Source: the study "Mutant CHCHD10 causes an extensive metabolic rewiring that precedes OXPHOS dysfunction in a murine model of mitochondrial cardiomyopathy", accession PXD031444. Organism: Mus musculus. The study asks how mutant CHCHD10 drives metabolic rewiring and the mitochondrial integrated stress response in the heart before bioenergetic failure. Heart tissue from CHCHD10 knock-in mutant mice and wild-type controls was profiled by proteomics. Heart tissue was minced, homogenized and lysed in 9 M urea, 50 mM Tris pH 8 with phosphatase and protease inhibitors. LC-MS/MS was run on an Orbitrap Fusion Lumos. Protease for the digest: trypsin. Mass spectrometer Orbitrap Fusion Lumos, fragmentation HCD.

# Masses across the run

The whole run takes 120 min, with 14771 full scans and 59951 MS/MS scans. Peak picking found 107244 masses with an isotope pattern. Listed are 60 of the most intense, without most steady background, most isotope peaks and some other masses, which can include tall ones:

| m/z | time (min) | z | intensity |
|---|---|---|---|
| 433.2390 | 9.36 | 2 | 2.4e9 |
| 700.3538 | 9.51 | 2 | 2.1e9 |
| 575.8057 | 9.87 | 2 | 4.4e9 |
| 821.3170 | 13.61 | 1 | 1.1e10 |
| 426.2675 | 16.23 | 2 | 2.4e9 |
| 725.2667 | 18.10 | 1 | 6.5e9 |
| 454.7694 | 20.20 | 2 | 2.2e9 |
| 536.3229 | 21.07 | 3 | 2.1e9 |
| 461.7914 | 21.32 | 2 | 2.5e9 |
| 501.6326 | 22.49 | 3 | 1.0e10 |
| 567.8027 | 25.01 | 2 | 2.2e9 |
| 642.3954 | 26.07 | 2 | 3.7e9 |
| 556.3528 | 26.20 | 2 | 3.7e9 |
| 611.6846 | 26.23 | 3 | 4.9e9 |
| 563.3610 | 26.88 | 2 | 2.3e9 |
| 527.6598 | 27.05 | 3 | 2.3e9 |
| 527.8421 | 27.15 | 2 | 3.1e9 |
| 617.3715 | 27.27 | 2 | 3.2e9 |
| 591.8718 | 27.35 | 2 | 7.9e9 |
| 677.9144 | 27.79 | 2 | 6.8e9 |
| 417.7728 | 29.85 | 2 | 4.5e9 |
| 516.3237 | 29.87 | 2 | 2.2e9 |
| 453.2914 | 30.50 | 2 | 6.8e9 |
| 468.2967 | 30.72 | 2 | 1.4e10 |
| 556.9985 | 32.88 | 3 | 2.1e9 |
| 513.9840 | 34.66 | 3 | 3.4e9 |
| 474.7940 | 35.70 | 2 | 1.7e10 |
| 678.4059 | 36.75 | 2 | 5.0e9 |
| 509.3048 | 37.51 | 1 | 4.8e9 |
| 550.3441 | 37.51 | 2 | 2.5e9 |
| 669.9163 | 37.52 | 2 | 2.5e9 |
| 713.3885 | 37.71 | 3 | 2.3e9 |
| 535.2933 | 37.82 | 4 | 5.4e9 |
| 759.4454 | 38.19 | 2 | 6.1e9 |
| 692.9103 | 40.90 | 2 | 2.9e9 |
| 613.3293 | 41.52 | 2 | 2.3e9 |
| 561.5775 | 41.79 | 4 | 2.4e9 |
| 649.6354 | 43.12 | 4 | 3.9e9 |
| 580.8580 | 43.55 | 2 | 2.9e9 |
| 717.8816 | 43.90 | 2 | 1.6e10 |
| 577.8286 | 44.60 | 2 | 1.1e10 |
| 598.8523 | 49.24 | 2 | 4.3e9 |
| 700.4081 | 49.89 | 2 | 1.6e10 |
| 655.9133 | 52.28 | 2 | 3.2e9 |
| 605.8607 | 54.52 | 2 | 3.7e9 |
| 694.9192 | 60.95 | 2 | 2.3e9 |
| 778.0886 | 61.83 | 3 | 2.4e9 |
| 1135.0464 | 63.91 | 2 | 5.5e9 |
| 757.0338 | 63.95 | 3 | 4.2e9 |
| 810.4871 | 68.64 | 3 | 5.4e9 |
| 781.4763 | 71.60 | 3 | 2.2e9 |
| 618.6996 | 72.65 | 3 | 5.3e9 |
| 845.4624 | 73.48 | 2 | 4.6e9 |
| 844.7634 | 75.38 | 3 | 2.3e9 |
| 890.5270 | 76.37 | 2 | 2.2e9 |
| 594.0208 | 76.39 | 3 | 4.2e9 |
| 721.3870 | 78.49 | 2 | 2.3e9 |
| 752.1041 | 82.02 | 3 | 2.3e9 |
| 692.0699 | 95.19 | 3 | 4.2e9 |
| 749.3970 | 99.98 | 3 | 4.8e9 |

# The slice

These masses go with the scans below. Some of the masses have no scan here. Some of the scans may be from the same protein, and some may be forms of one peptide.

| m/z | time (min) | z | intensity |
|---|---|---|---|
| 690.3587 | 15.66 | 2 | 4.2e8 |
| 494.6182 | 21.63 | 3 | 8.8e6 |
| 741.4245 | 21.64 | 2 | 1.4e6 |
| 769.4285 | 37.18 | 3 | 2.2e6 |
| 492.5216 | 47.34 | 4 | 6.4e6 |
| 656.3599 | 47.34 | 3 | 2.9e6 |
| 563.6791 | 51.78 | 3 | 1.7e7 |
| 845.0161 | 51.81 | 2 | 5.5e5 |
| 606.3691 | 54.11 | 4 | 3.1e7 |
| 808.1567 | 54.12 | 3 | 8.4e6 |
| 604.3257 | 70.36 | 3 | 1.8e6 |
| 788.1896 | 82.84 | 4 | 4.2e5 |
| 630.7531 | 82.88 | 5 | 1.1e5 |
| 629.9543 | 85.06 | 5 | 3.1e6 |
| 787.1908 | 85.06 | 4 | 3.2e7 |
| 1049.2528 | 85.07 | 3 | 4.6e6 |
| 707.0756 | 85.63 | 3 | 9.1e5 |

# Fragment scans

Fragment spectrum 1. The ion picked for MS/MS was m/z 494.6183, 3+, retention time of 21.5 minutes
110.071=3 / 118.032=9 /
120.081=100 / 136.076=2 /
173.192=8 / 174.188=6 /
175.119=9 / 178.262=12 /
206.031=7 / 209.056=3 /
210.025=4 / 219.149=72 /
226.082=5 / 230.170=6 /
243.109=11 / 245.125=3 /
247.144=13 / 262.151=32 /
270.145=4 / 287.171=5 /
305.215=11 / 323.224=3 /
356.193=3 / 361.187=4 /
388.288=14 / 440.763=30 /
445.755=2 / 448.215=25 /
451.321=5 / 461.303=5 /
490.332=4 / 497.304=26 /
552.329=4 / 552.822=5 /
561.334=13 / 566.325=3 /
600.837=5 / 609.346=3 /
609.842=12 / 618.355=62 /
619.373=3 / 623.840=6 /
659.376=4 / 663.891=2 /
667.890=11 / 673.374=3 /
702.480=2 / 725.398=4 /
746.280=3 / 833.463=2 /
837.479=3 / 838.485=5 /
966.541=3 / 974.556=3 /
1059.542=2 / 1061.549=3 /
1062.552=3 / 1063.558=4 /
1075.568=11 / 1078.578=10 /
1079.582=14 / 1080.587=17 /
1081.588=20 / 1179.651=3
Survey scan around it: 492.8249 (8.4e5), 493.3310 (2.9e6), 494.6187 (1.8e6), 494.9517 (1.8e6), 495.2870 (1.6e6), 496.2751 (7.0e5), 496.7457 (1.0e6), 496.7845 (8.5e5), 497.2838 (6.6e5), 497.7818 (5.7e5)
Labelled peaks: 175.119 is y(1) | 262.151 is y(2) | 448.215 is y(4) | 440.763 is y(5)^2+ | 497.304 is y(6)^2+ | 561.334 is y(7)^2+ | 618.355 is y(8)^2+ | 667.890 is y(9)^2+ | 247.144 is b(2) | 361.187 is b(3) | 245.125 is y(2)-NH3 | 552.329 is y(7)-H2O^2+ | 552.822 is y(7)-NH3^2+ | 609.346 is y(8)-H2O^2+ | 609.842 is y(8)-NH3^2+ | 659.376 is y(9)-NH3^2+ | 219.149 is a(2) | 243.109 is internal NQ | 356.193 is internal NQL | 490.332 is internal K(+304.21)G | 619.373 is internal K(+304.21)GE | 120.081 is Imm-F | 305.215 is cleaved tag
Likeliest peptide: FVNQLK(+304.21)GESR
Assignment confidence: confident, 99%
Protein: MICOS complex subunit Mic60 (Immt, Q8CAQ8)

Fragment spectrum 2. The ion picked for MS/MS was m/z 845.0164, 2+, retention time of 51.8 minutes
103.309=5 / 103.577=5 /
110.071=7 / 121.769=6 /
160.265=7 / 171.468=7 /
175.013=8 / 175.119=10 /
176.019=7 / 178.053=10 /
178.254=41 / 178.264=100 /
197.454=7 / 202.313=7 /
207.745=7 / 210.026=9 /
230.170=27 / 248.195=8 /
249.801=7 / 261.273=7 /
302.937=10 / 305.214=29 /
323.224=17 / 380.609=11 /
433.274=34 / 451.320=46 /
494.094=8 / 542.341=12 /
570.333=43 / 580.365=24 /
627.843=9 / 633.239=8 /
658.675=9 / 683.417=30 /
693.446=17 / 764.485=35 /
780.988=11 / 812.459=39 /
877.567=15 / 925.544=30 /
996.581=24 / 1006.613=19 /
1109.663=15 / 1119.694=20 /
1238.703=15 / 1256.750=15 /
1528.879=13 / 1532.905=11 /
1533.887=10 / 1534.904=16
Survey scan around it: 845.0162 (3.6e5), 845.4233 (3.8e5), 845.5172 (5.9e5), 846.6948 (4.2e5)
Labelled peaks: 451.320 is y(1) | 580.365 is y(2) | 693.446 is y(3) | 764.485 is y(4) | 877.567 is y(5) | 1006.613 is y(6) | 1119.694 is y(7) | 1256.750 is y(8) | 433.274 is b(1) | 570.333 is b(2) | 683.417 is b(3) | 812.459 is b(4) | 925.544 is b(5) | 996.581 is b(6) | 1109.663 is b(7) | 1238.703 is b(8) | 542.341 is a(2) | 110.071 is Imm-H | 305.214 is cleaved tag
Likeliest peptide: (+304.21)-QHIELALEK(+304.21)
Assignment confidence: confident, 99%
Protein: MICOS complex subunit Mic60 (Immt, Q8CAQ8)

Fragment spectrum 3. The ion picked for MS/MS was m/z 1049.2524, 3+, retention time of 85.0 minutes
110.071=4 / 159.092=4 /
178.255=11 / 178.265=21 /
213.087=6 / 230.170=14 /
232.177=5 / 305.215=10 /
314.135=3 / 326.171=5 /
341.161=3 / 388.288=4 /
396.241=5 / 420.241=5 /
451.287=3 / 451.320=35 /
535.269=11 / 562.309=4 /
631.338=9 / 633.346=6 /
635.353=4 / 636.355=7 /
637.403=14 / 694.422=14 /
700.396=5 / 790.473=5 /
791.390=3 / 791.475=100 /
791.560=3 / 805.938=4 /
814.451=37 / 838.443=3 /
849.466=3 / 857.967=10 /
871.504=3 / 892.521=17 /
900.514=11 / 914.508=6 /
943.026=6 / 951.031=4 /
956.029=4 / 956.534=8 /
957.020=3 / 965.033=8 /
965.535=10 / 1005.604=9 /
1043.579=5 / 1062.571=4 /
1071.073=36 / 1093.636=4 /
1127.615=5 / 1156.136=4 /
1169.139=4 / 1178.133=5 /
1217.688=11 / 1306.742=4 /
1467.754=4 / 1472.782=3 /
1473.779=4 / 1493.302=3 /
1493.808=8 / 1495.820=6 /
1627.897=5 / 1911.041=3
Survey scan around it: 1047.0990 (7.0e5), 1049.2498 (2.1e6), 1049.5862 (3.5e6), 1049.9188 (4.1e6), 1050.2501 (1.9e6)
Labelled peaks: 451.320 is y(1) | 637.403 is y(2) | 694.422 is y(3) | 791.475 is y(4) | 396.241 is y(4)^2+ | 892.521 is y(5) | 1005.604 is y(6) | 1217.688 is y(8) | 420.241 is b(1) | 535.269 is b(2) | 838.443 is b(4) | 700.396 is b(6)^2+ | 1627.897 is b(8) | 814.451 is b(8)^2+ | 857.967 is b(9)^2+ | 914.508 is b(10)^2+ | 965.033 is b(11)^2+ | 1071.073 is b(13)^2+ | 1127.615 is b(14)^2+ | 1178.133 is b(15)^2+ | 805.938 is b(8)-NH3^2+ | 1911.041 is b(11)-H2O | 956.029 is b(11)-H2O^2+ | 1169.139 is b(15)-H2O^2+ | 1043.579 is parent-NH3^3+ | 213.087 is internal PD | 314.135 is internal TPD | 326.171 is internal PDI | 341.161 is internal PGW | 159.092 is Imm-W | 305.215 is cleaved tag | 956.534 is b(11)-H2O^2+ isotope | 965.535 is b(11)^2+ isotope
Likeliest peptide: (+304.21)-DDFRK(+304.21)ELDSITPDITPGWK(+304.21)
Assignment confidence: confident, 99%
Protein: MICOS complex subunit Mic60 (Immt, Q8CAQ8)

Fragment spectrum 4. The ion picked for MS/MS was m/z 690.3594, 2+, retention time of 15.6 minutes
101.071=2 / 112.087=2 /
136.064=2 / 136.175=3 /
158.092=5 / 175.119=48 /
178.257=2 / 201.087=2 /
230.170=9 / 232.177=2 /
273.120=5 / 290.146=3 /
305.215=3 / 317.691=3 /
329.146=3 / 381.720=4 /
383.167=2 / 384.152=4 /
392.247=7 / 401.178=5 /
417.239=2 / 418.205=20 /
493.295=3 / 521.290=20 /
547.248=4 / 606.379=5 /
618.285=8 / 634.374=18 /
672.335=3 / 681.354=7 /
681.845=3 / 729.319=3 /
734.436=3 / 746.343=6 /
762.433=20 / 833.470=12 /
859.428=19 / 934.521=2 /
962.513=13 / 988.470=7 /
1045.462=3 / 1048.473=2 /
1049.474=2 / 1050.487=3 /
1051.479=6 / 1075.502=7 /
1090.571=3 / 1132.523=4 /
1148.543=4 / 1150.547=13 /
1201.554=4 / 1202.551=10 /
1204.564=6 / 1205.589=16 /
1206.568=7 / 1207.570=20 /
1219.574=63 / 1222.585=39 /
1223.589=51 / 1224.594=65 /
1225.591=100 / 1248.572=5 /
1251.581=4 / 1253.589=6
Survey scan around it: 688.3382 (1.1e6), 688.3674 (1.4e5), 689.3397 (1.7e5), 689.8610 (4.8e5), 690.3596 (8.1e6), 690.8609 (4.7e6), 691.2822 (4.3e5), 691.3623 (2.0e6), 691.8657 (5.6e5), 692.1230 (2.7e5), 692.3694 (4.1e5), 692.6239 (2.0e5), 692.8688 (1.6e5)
Labelled peaks: 175.119 is y(1) | 290.146 is y(2) | 418.205 is y(3) | 547.248 is y(4) | 618.285 is y(5) | 746.343 is y(6) | 859.428 is y(7) | 988.470 is y(8) | 392.247 is b(1) | 521.290 is b(2) | 634.374 is b(3) | 762.433 is b(4) | 833.470 is b(5) | 962.513 is b(6) | 1090.571 is b(7) | 1205.589 is b(8) | 158.092 is y(1)-NH3 | 273.120 is y(2)-NH3 | 401.178 is y(3)-NH3 | 729.319 is y(6)-NH3 | 493.295 is a(2) | 606.379 is a(3) | 734.436 is a(4) | 934.521 is a(6) | 681.354 is parent-H2O^2+ | 681.845 is parent-NH3^2+ | 329.146 is internal QAE | 101.071 is Imm-Q | 112.087 is Imm-R-NH3 | 305.215 is cleaved tag
Likeliest peptide: (+304.21)-SEIQAEQDR
Assignment confidence: confident, 99%
Protein: MICOS complex subunit Mic60 (Immt, Q8CAQ8)

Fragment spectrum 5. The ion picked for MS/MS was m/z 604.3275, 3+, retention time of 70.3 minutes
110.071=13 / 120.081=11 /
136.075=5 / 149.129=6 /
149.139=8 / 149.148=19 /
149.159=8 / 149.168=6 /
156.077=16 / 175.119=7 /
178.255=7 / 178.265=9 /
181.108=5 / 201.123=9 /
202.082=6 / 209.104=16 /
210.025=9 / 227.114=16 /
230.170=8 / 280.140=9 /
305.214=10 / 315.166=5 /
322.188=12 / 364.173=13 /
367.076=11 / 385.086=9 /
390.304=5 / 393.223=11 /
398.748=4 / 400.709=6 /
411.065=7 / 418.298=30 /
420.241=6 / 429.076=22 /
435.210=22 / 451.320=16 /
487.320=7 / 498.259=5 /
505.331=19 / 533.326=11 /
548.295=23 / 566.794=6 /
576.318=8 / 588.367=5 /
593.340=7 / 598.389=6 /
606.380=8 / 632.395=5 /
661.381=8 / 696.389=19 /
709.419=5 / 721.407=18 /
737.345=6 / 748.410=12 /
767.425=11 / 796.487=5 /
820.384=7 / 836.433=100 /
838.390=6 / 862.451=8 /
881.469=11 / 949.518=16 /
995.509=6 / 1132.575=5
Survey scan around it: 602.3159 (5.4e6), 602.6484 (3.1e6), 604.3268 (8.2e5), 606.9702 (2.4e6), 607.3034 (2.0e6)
Labelled peaks: 156.077 is y(1) | 227.114 is y(2) | 364.173 is y(3) | 435.210 is y(4) | 548.295 is y(5) | 661.381 is y(6) | 748.410 is y(7) | 862.451 is y(8) | 418.298 is b(1) | 505.331 is b(2) | 606.380 is b(3) | 721.407 is b(4) | 836.433 is b(5) | 949.518 is b(6) | 209.104 is y(2)-H2O | 487.320 is b(2)-H2O | 588.367 is b(3)-H2O | 1132.575 is b(8)-H2O | 390.304 is a(1) | 201.123 is internal SL | 202.082 is internal NS | 280.140 is internal AHA | 315.166 is internal LNS | 322.188 is internal IAH | 393.223 is internal IAHA | 110.071 is Imm-H | 305.214 is cleaved tag
Likeliest peptide: (+304.21)-LSTDDLNSLIAHAH
Assignment confidence: confident, 99%
Protein: MICOS complex subunit Mic60 (Immt, Q8CAQ8)

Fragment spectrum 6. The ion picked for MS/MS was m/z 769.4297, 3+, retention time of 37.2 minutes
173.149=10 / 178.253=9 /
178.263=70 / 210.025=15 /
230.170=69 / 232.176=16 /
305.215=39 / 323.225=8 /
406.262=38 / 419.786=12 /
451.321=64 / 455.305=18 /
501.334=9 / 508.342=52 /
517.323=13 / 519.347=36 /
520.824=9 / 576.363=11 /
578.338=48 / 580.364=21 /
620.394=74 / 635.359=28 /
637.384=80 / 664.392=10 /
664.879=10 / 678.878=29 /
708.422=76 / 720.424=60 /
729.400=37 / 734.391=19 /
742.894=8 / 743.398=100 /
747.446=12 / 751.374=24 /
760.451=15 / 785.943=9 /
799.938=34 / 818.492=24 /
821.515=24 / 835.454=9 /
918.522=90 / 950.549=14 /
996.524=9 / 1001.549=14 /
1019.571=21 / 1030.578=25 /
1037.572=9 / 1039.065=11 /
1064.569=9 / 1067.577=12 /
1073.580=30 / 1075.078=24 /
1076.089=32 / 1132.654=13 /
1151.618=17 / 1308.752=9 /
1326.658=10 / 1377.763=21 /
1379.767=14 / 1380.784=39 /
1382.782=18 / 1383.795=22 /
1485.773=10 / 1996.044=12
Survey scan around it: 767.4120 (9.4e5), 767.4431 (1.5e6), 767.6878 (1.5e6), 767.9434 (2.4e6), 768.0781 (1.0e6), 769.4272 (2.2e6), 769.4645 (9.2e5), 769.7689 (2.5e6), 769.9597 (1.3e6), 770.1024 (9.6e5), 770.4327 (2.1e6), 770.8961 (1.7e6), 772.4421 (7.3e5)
Labelled peaks: 451.321 is y(1) | 580.364 is y(2) | 637.384 is y(3) | 708.422 is y(4) | 950.549 is y(6) | 1037.572 is y(7) | 1151.618 is y(8) | 419.786 is b(2)^2+ | 455.305 is b(3)^2+ | 520.824 is b(4)^2+ | 578.338 is b(5)^2+ | 635.359 is b(6)^2+ | 678.878 is b(7)^2+ | 1485.773 is b(8) | 743.398 is b(8)^2+ | 799.938 is b(9)^2+ | 835.454 is b(10)^2+ | 1019.571 is y(7)-H2O | 734.391 is b(8)-H2O^2+ | 305.215 is cleaved tag
Likeliest peptide: (+304.21)-K(+304.21)TAMDNSEIAGEK(+304.21)
Assignment confidence: confident, 99%
Protein: MICOS complex subunit Mic60 (Immt, Q8CAQ8)

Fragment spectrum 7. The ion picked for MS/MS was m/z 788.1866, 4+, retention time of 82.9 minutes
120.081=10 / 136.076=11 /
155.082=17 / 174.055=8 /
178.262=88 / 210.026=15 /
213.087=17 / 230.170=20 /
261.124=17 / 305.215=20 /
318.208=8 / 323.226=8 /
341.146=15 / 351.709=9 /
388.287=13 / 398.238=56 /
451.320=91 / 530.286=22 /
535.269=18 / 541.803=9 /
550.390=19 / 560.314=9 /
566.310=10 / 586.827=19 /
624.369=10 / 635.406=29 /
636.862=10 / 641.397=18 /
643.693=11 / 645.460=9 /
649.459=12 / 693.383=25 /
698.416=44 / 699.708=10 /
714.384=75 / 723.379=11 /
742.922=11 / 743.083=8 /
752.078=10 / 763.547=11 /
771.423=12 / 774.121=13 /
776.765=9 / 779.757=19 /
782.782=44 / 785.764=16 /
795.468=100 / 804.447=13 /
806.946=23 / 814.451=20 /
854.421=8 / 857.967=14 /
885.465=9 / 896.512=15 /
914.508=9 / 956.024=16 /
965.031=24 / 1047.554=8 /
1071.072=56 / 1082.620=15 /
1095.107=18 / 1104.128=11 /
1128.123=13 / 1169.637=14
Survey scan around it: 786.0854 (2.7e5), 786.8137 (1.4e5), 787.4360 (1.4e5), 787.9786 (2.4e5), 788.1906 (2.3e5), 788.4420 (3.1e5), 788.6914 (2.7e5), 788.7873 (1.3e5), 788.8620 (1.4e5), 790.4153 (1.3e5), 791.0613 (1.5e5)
Compared with scan 3, the neutral mass is about 3.98 Da heavier. Shared peaks include scan 3's b(2), b(8)^2+, b(9)^2+, b(10)^2+, b(11)^2+, b(13)^2+ and y(1). Shifted by that mass, divided by the ion's charge: scan 3's y(2) to 641.397, y(3) to 698.416, y(4) to 795.468, y(4)^2+ to 398.238, y(5) to 896.512.
Labelled peaks: 451.320 is y(1) | 641.397 is y(2) | 698.416 is y(3) | 795.468 is y(4) | 398.238 is y(4)^2+ | 896.512 is y(5) | 535.269 is b(2) | 814.451 is b(8)^2+ | 857.967 is b(9)^2+ | 914.508 is b(10)^2+ | 965.031 is b(11)^2+ | 643.693 is b(11)^3+ | 1071.072 is b(13)^2+ | 714.384 is b(13)^3+ | 752.078 is b(14)^3+ | 785.764 is b(15)^3+ | 624.369 is y(2)-NH3 | 956.024 is b(11)-H2O^2+ | 155.082 is internal PG | 213.087 is internal PD | 120.081 is Imm-F | 305.215 is cleaved tag
Likeliest peptide: (+304.21)-DDFRK(+304.21)ELDSITPDITPGW(+3.99)K(+304.21)
Assignment confidence: probable, 90%
Protein: MICOS complex subunit Mic60 (Immt, Q8CAQ8)

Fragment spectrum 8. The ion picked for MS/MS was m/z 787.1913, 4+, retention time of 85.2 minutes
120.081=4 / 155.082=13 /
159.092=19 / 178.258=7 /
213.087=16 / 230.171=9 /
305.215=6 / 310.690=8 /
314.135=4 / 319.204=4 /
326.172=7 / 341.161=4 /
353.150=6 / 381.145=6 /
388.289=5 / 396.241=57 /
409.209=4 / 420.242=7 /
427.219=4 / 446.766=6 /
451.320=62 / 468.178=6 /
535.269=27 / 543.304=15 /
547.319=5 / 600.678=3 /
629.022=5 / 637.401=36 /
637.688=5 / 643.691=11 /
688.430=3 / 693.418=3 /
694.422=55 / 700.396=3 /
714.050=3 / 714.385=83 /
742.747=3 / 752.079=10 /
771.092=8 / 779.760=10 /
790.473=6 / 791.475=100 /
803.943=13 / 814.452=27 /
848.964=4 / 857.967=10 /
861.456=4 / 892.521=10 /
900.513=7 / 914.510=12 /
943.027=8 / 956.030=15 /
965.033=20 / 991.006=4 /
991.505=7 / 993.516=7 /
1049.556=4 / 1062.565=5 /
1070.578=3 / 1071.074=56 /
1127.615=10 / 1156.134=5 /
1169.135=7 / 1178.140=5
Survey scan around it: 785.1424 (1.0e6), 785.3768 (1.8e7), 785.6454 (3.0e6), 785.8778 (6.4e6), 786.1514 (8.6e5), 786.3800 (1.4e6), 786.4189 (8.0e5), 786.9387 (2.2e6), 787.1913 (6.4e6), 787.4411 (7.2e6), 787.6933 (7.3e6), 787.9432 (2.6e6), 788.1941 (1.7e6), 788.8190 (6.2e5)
The same neutral mass as scan 3, in a different charge state and at about the same time. Shared peaks include that scan's b(14)^2+, b(15)^2+, y(1), y(2), y(3), y(4), y(4)^2+ and y(5).
Labelled peaks: 451.320 is y(1) | 637.401 is y(2) | 319.204 is y(2)^2+ | 694.422 is y(3) | 791.475 is y(4) | 396.241 is y(4)^2+ | 892.521 is y(5) | 446.766 is y(5)^2+ | 420.242 is b(1) | 535.269 is b(2) | 700.396 is b(6)^2+ | 814.452 is b(8)^2+ | 543.304 is b(8)^3+ | 857.967 is b(9)^2+ | 914.510 is b(10)^2+ | 965.033 is b(11)^2+ | 643.691 is b(11)^3+ | 1071.074 is b(13)^2+ | 714.385 is b(13)^3+ | 1127.615 is b(14)^2+ | 752.079 is b(14)^3+ | 1178.140 is b(15)^2+ | 310.690 is y(2)-NH3^2+ | 848.964 is b(9)-H2O^2+ | 956.030 is b(11)-H2O^2+ | 1062.565 is b(13)-NH3^2+ | 1169.135 is b(15)-H2O^2+ | 155.082 is internal PG | 213.087 is internal PD | 314.135 is internal TPD | 326.172 is internal PDI | 341.161 is internal PGW | 427.219 is internal ITPD | 120.081 is Imm-F | 159.092 is Imm-W | 305.215 is cleaved tag
Likeliest peptide: (+304.21)-DDFRK(+304.21)ELDSITPDITPGWK(+304.21)
Assignment confidence: confident, 99%
Protein: MICOS complex subunit Mic60 (Immt, Q8CAQ8)

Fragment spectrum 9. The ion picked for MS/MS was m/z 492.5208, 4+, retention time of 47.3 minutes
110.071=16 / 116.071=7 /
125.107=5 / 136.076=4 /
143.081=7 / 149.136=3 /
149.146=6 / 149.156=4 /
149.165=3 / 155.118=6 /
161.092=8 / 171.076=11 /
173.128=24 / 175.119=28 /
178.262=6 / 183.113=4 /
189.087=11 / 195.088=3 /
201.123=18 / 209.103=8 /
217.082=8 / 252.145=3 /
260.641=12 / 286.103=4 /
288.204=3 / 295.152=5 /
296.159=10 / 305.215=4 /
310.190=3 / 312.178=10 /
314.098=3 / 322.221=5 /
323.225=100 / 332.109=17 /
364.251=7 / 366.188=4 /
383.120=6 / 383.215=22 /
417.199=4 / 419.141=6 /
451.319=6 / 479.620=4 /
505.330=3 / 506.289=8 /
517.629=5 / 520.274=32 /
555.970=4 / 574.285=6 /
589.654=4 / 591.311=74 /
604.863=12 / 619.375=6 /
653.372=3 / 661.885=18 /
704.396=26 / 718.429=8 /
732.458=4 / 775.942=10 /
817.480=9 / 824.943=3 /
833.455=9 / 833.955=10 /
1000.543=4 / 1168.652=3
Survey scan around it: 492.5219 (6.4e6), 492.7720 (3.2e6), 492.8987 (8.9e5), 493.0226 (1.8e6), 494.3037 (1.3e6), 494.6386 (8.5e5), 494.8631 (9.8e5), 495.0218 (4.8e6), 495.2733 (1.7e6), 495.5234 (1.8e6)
Against scan 5, the neutral mass is about 156.09 Da heavier. The peaks in common include that scan's b(2). Shifted by that mass: scan 5's y(1) to 312.178 (y(2) here), y(2) to 383.215 (y(3) here), y(3) to 520.274 (y(4) here), y(4) to 591.311 (y(5) here), y(5) to 704.396 (y(6) here).
Labelled peaks: 175.119 is y(1) | 312.178 is y(2) | 383.215 is y(3) | 520.274 is y(4) | 260.641 is y(4)^2+ | 591.311 is y(5) | 296.159 is y(5)^2+ | 704.396 is y(6) | 817.480 is y(7) | 505.330 is b(2) | 295.152 is y(2)-NH3 | 366.188 is y(3)-NH3 | 574.285 is y(5)-NH3 | 1000.543 is y(9)-H2O | 314.098 is internal TDD-H2O | 332.109 is internal TDD | 417.199 is internal AHAH | 419.141 is internal STDD | 110.071 is Imm-H | 305.215 is cleaved tag
Likeliest peptide: (+304.21)-LSTDDLNSLIAHAHR
Assignment confidence: confident, 99%
Protein: MICOS complex subunit Mic60 (Immt, Q8CAQ8)

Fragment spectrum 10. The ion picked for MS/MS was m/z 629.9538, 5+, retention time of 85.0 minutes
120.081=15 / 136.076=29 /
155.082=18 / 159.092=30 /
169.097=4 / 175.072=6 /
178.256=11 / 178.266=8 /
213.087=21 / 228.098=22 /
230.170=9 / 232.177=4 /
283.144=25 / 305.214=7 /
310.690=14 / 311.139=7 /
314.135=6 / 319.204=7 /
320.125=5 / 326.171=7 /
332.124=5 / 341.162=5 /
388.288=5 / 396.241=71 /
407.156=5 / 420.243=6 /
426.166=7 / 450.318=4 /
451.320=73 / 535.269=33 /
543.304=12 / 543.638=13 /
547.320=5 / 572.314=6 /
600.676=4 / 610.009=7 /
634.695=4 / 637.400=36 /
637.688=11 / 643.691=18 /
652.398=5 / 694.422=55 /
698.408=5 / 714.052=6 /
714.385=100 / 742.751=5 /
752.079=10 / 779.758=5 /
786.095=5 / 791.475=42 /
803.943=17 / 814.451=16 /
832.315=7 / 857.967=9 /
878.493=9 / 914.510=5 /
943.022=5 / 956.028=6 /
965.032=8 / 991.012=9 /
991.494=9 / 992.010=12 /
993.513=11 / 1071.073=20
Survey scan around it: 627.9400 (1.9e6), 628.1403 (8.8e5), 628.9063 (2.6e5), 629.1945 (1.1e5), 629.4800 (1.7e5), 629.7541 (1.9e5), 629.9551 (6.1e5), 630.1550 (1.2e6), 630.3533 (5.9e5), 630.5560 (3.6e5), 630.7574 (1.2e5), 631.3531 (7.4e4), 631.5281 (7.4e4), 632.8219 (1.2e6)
Same neutral mass as scan 3, in a different charge state and at about the same time. The peaks in common include scan 3's b(10)^2+, b(11)^2+, b(13)^2+, y(1), y(2), y(3), y(4) and y(4)^2+.
Labelled peaks: 451.320 is y(1) | 637.400 is y(2) | 319.204 is y(2)^2+ | 694.422 is y(3) | 791.475 is y(4) | 396.241 is y(4)^2+ | 420.243 is b(1) | 535.269 is b(2) | 814.451 is b(8)^2+ | 543.304 is b(8)^3+ | 857.967 is b(9)^2+ | 572.314 is b(9)^3+ | 914.510 is b(10)^2+ | 610.009 is b(10)^3+ | 965.032 is b(11)^2+ | 643.691 is b(11)^3+ | 1071.073 is b(13)^2+ | 714.385 is b(13)^3+ | 752.079 is b(14)^3+ | 310.690 is y(2)-NH3^2+ | 956.028 is b(11)-H2O^2+ | 155.082 is internal PG | 213.087 is internal PD | 314.135 is internal TPD | 326.171 is internal PDI | 341.162 is internal PGW | 120.081 is Imm-F | 159.092 is Imm-W | 305.214 is cleaved tag | 543.638 is b(8)^3+ isotope
Likeliest peptide: (+304.21)-DDFRK(+304.21)ELDSITPDITPGWK(+304.21)
Assignment confidence: confident, 99%
Protein: MICOS complex subunit Mic60 (Immt, Q8CAQ8)

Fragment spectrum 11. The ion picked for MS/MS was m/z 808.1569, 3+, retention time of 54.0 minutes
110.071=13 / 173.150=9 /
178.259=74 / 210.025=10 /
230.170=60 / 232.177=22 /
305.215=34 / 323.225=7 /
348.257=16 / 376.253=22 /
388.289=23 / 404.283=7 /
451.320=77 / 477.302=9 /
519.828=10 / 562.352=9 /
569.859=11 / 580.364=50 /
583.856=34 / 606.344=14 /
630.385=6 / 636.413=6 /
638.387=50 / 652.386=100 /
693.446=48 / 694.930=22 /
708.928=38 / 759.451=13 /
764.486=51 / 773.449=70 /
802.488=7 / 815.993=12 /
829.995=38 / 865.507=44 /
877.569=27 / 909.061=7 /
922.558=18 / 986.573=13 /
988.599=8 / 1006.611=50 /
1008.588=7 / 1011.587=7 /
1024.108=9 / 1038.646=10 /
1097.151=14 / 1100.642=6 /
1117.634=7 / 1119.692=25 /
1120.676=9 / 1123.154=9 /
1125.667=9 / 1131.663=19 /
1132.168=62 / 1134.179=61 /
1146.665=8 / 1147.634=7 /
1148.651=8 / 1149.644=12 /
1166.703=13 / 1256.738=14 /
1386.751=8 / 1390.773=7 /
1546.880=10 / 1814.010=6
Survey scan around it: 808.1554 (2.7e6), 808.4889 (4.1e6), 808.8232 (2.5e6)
Against scan 2, the neutral mass is about 733.43 Da heavier. The peaks in common include scan 2's y(1), y(2), y(3), y(4), y(5), y(6) and y(7). Shifted by that mass: scan 2's b(1) to 1166.703 (b(5) here).
Labelled peaks: 451.320 is y(1) | 580.364 is y(2) | 693.446 is y(3) | 764.486 is y(4) | 877.569 is y(5) | 1006.611 is y(6) | 1119.692 is y(7) | 909.061 is y(10)^2+ | 1024.108 is y(12)^2+ | 376.253 is b(1) | 477.302 is b(2) | 606.344 is b(3) | 1038.646 is b(4) | 519.828 is b(4)^2+ | 1166.703 is b(5) | 583.856 is b(5)^2+ | 652.386 is b(6)^2+ | 708.928 is b(7)^2+ | 773.449 is b(8)^2+ | 829.995 is b(9)^2+ | 865.507 is b(10)^2+ | 986.573 is b(12)^2+ | 562.352 is y(2)-H2O | 988.599 is y(6)-H2O | 348.257 is a(1) | 802.488 is parent-NH3^3+ | 110.071 is Imm-H | 305.215 is cleaved tag
Likeliest peptide: (+304.21)-ATEK(+304.21)QHIELALEK(+304.21)
Assignment confidence: confident, 99%
Protein: MICOS complex subunit Mic60 (Immt, Q8CAQ8)

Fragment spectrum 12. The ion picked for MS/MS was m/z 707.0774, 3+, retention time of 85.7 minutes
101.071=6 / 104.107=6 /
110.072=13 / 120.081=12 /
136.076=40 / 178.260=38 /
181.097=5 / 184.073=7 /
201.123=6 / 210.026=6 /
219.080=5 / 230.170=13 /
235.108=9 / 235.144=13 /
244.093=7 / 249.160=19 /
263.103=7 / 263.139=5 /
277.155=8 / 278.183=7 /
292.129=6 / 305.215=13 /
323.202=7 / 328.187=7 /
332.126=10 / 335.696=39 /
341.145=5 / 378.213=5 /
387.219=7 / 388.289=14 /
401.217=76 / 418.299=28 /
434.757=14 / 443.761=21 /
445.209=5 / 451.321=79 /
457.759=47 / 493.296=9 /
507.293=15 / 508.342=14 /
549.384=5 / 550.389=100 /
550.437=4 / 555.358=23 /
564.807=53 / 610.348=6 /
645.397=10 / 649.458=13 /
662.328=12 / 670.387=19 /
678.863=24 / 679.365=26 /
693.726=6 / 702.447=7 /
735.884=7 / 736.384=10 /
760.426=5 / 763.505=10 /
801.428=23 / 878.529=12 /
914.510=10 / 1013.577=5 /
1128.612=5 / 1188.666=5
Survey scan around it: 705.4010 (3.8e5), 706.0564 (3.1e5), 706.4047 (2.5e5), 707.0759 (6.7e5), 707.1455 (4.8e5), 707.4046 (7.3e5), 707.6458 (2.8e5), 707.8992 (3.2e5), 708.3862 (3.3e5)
Labelled peaks: 451.321 is y(1) | 550.389 is y(2) | 649.458 is y(3) | 763.505 is y(4) | 878.529 is y(5) | 418.299 is b(1) | 555.358 is b(2) | 278.183 is b(2)^2+ | 670.387 is b(3) | 335.696 is b(3)^2+ | 801.428 is b(4) | 401.217 is b(4)^2+ | 914.510 is b(5) | 457.759 is b(5)^2+ | 1013.577 is b(6) | 507.293 is b(6)^2+ | 1128.612 is b(7) | 564.807 is b(7)^2+ | 678.863 is b(9)^2+ | 735.884 is b(10)^2+ | 328.187 is internal IVD | 110.072 is Imm-H | 305.215 is cleaved tag | 679.365 is b(9)^2+ isotope | 736.384 is b(10)^2+ isotope
Likeliest peptide: (+304.21)-LHN(+0.98)MIVDLDNVVK(+304.21)
Assignment confidence: confident, 99%
Protein: MICOS complex subunit Mic60 (Immt, Q8CAQ8)

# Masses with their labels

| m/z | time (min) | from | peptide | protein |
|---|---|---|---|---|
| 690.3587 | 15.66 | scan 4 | (+304.21)-SEIQAEQDR | Immt |
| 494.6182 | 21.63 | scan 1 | FVNQLK(+304.21)GESR | Immt |
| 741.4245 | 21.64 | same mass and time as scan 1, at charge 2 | FVNQLK(+304.21)GESR | Immt |
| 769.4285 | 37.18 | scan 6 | (+304.21)-K(+304.21)TAMDNSEIAGEK(+304.21) | Immt |
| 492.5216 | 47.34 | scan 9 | (+304.21)-LSTDDLNSLIAHAHR | Immt |
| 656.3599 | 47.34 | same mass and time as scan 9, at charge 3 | (+304.21)-LSTDDLNSLIAHAHR | Immt |
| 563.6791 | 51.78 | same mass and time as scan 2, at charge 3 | (+304.21)-QHIELALEK(+304.21) | Immt |
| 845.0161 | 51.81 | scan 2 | (+304.21)-QHIELALEK(+304.21) | Immt |
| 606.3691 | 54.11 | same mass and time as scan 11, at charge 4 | (+304.21)-ATEK(+304.21)QHIELALEK(+304.21) | Immt |
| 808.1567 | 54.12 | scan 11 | (+304.21)-ATEK(+304.21)QHIELALEK(+304.21) | Immt |
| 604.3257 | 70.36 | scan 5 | (+304.21)-LSTDDLNSLIAHAH | Immt |
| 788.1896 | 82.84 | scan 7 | (+304.21)-DDFRK(+304.21)ELDSITPDITPGW(+3.99)K(+304.21) | Immt |
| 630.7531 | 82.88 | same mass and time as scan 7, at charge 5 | (+304.21)-DDFRK(+304.21)ELDSITPDITPGW(+3.99)K(+304.21) | Immt |
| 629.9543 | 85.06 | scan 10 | (+304.21)-DDFRK(+304.21)ELDSITPDITPGWK(+304.21) | Immt |
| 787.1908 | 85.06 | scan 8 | (+304.21)-DDFRK(+304.21)ELDSITPDITPGWK(+304.21) | Immt |
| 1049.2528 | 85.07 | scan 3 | (+304.21)-DDFRK(+304.21)ELDSITPDITPGWK(+304.21) | Immt |
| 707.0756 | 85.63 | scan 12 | (+304.21)-LHN(+0.98)MIVDLDNVVK(+304.21) | Immt |

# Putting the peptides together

- Scans 1, 2, 3, 4, 5, 6, 7, 8, 9, 10, 11 and 12: 9 peptides of MICOS complex subunit Mic60 (Immt, Q8CAQ8). These scans cover residues 256-268, 330-342, 366-384, 395-409, 423-435, 457-465 and 708-717 of its 757 residues.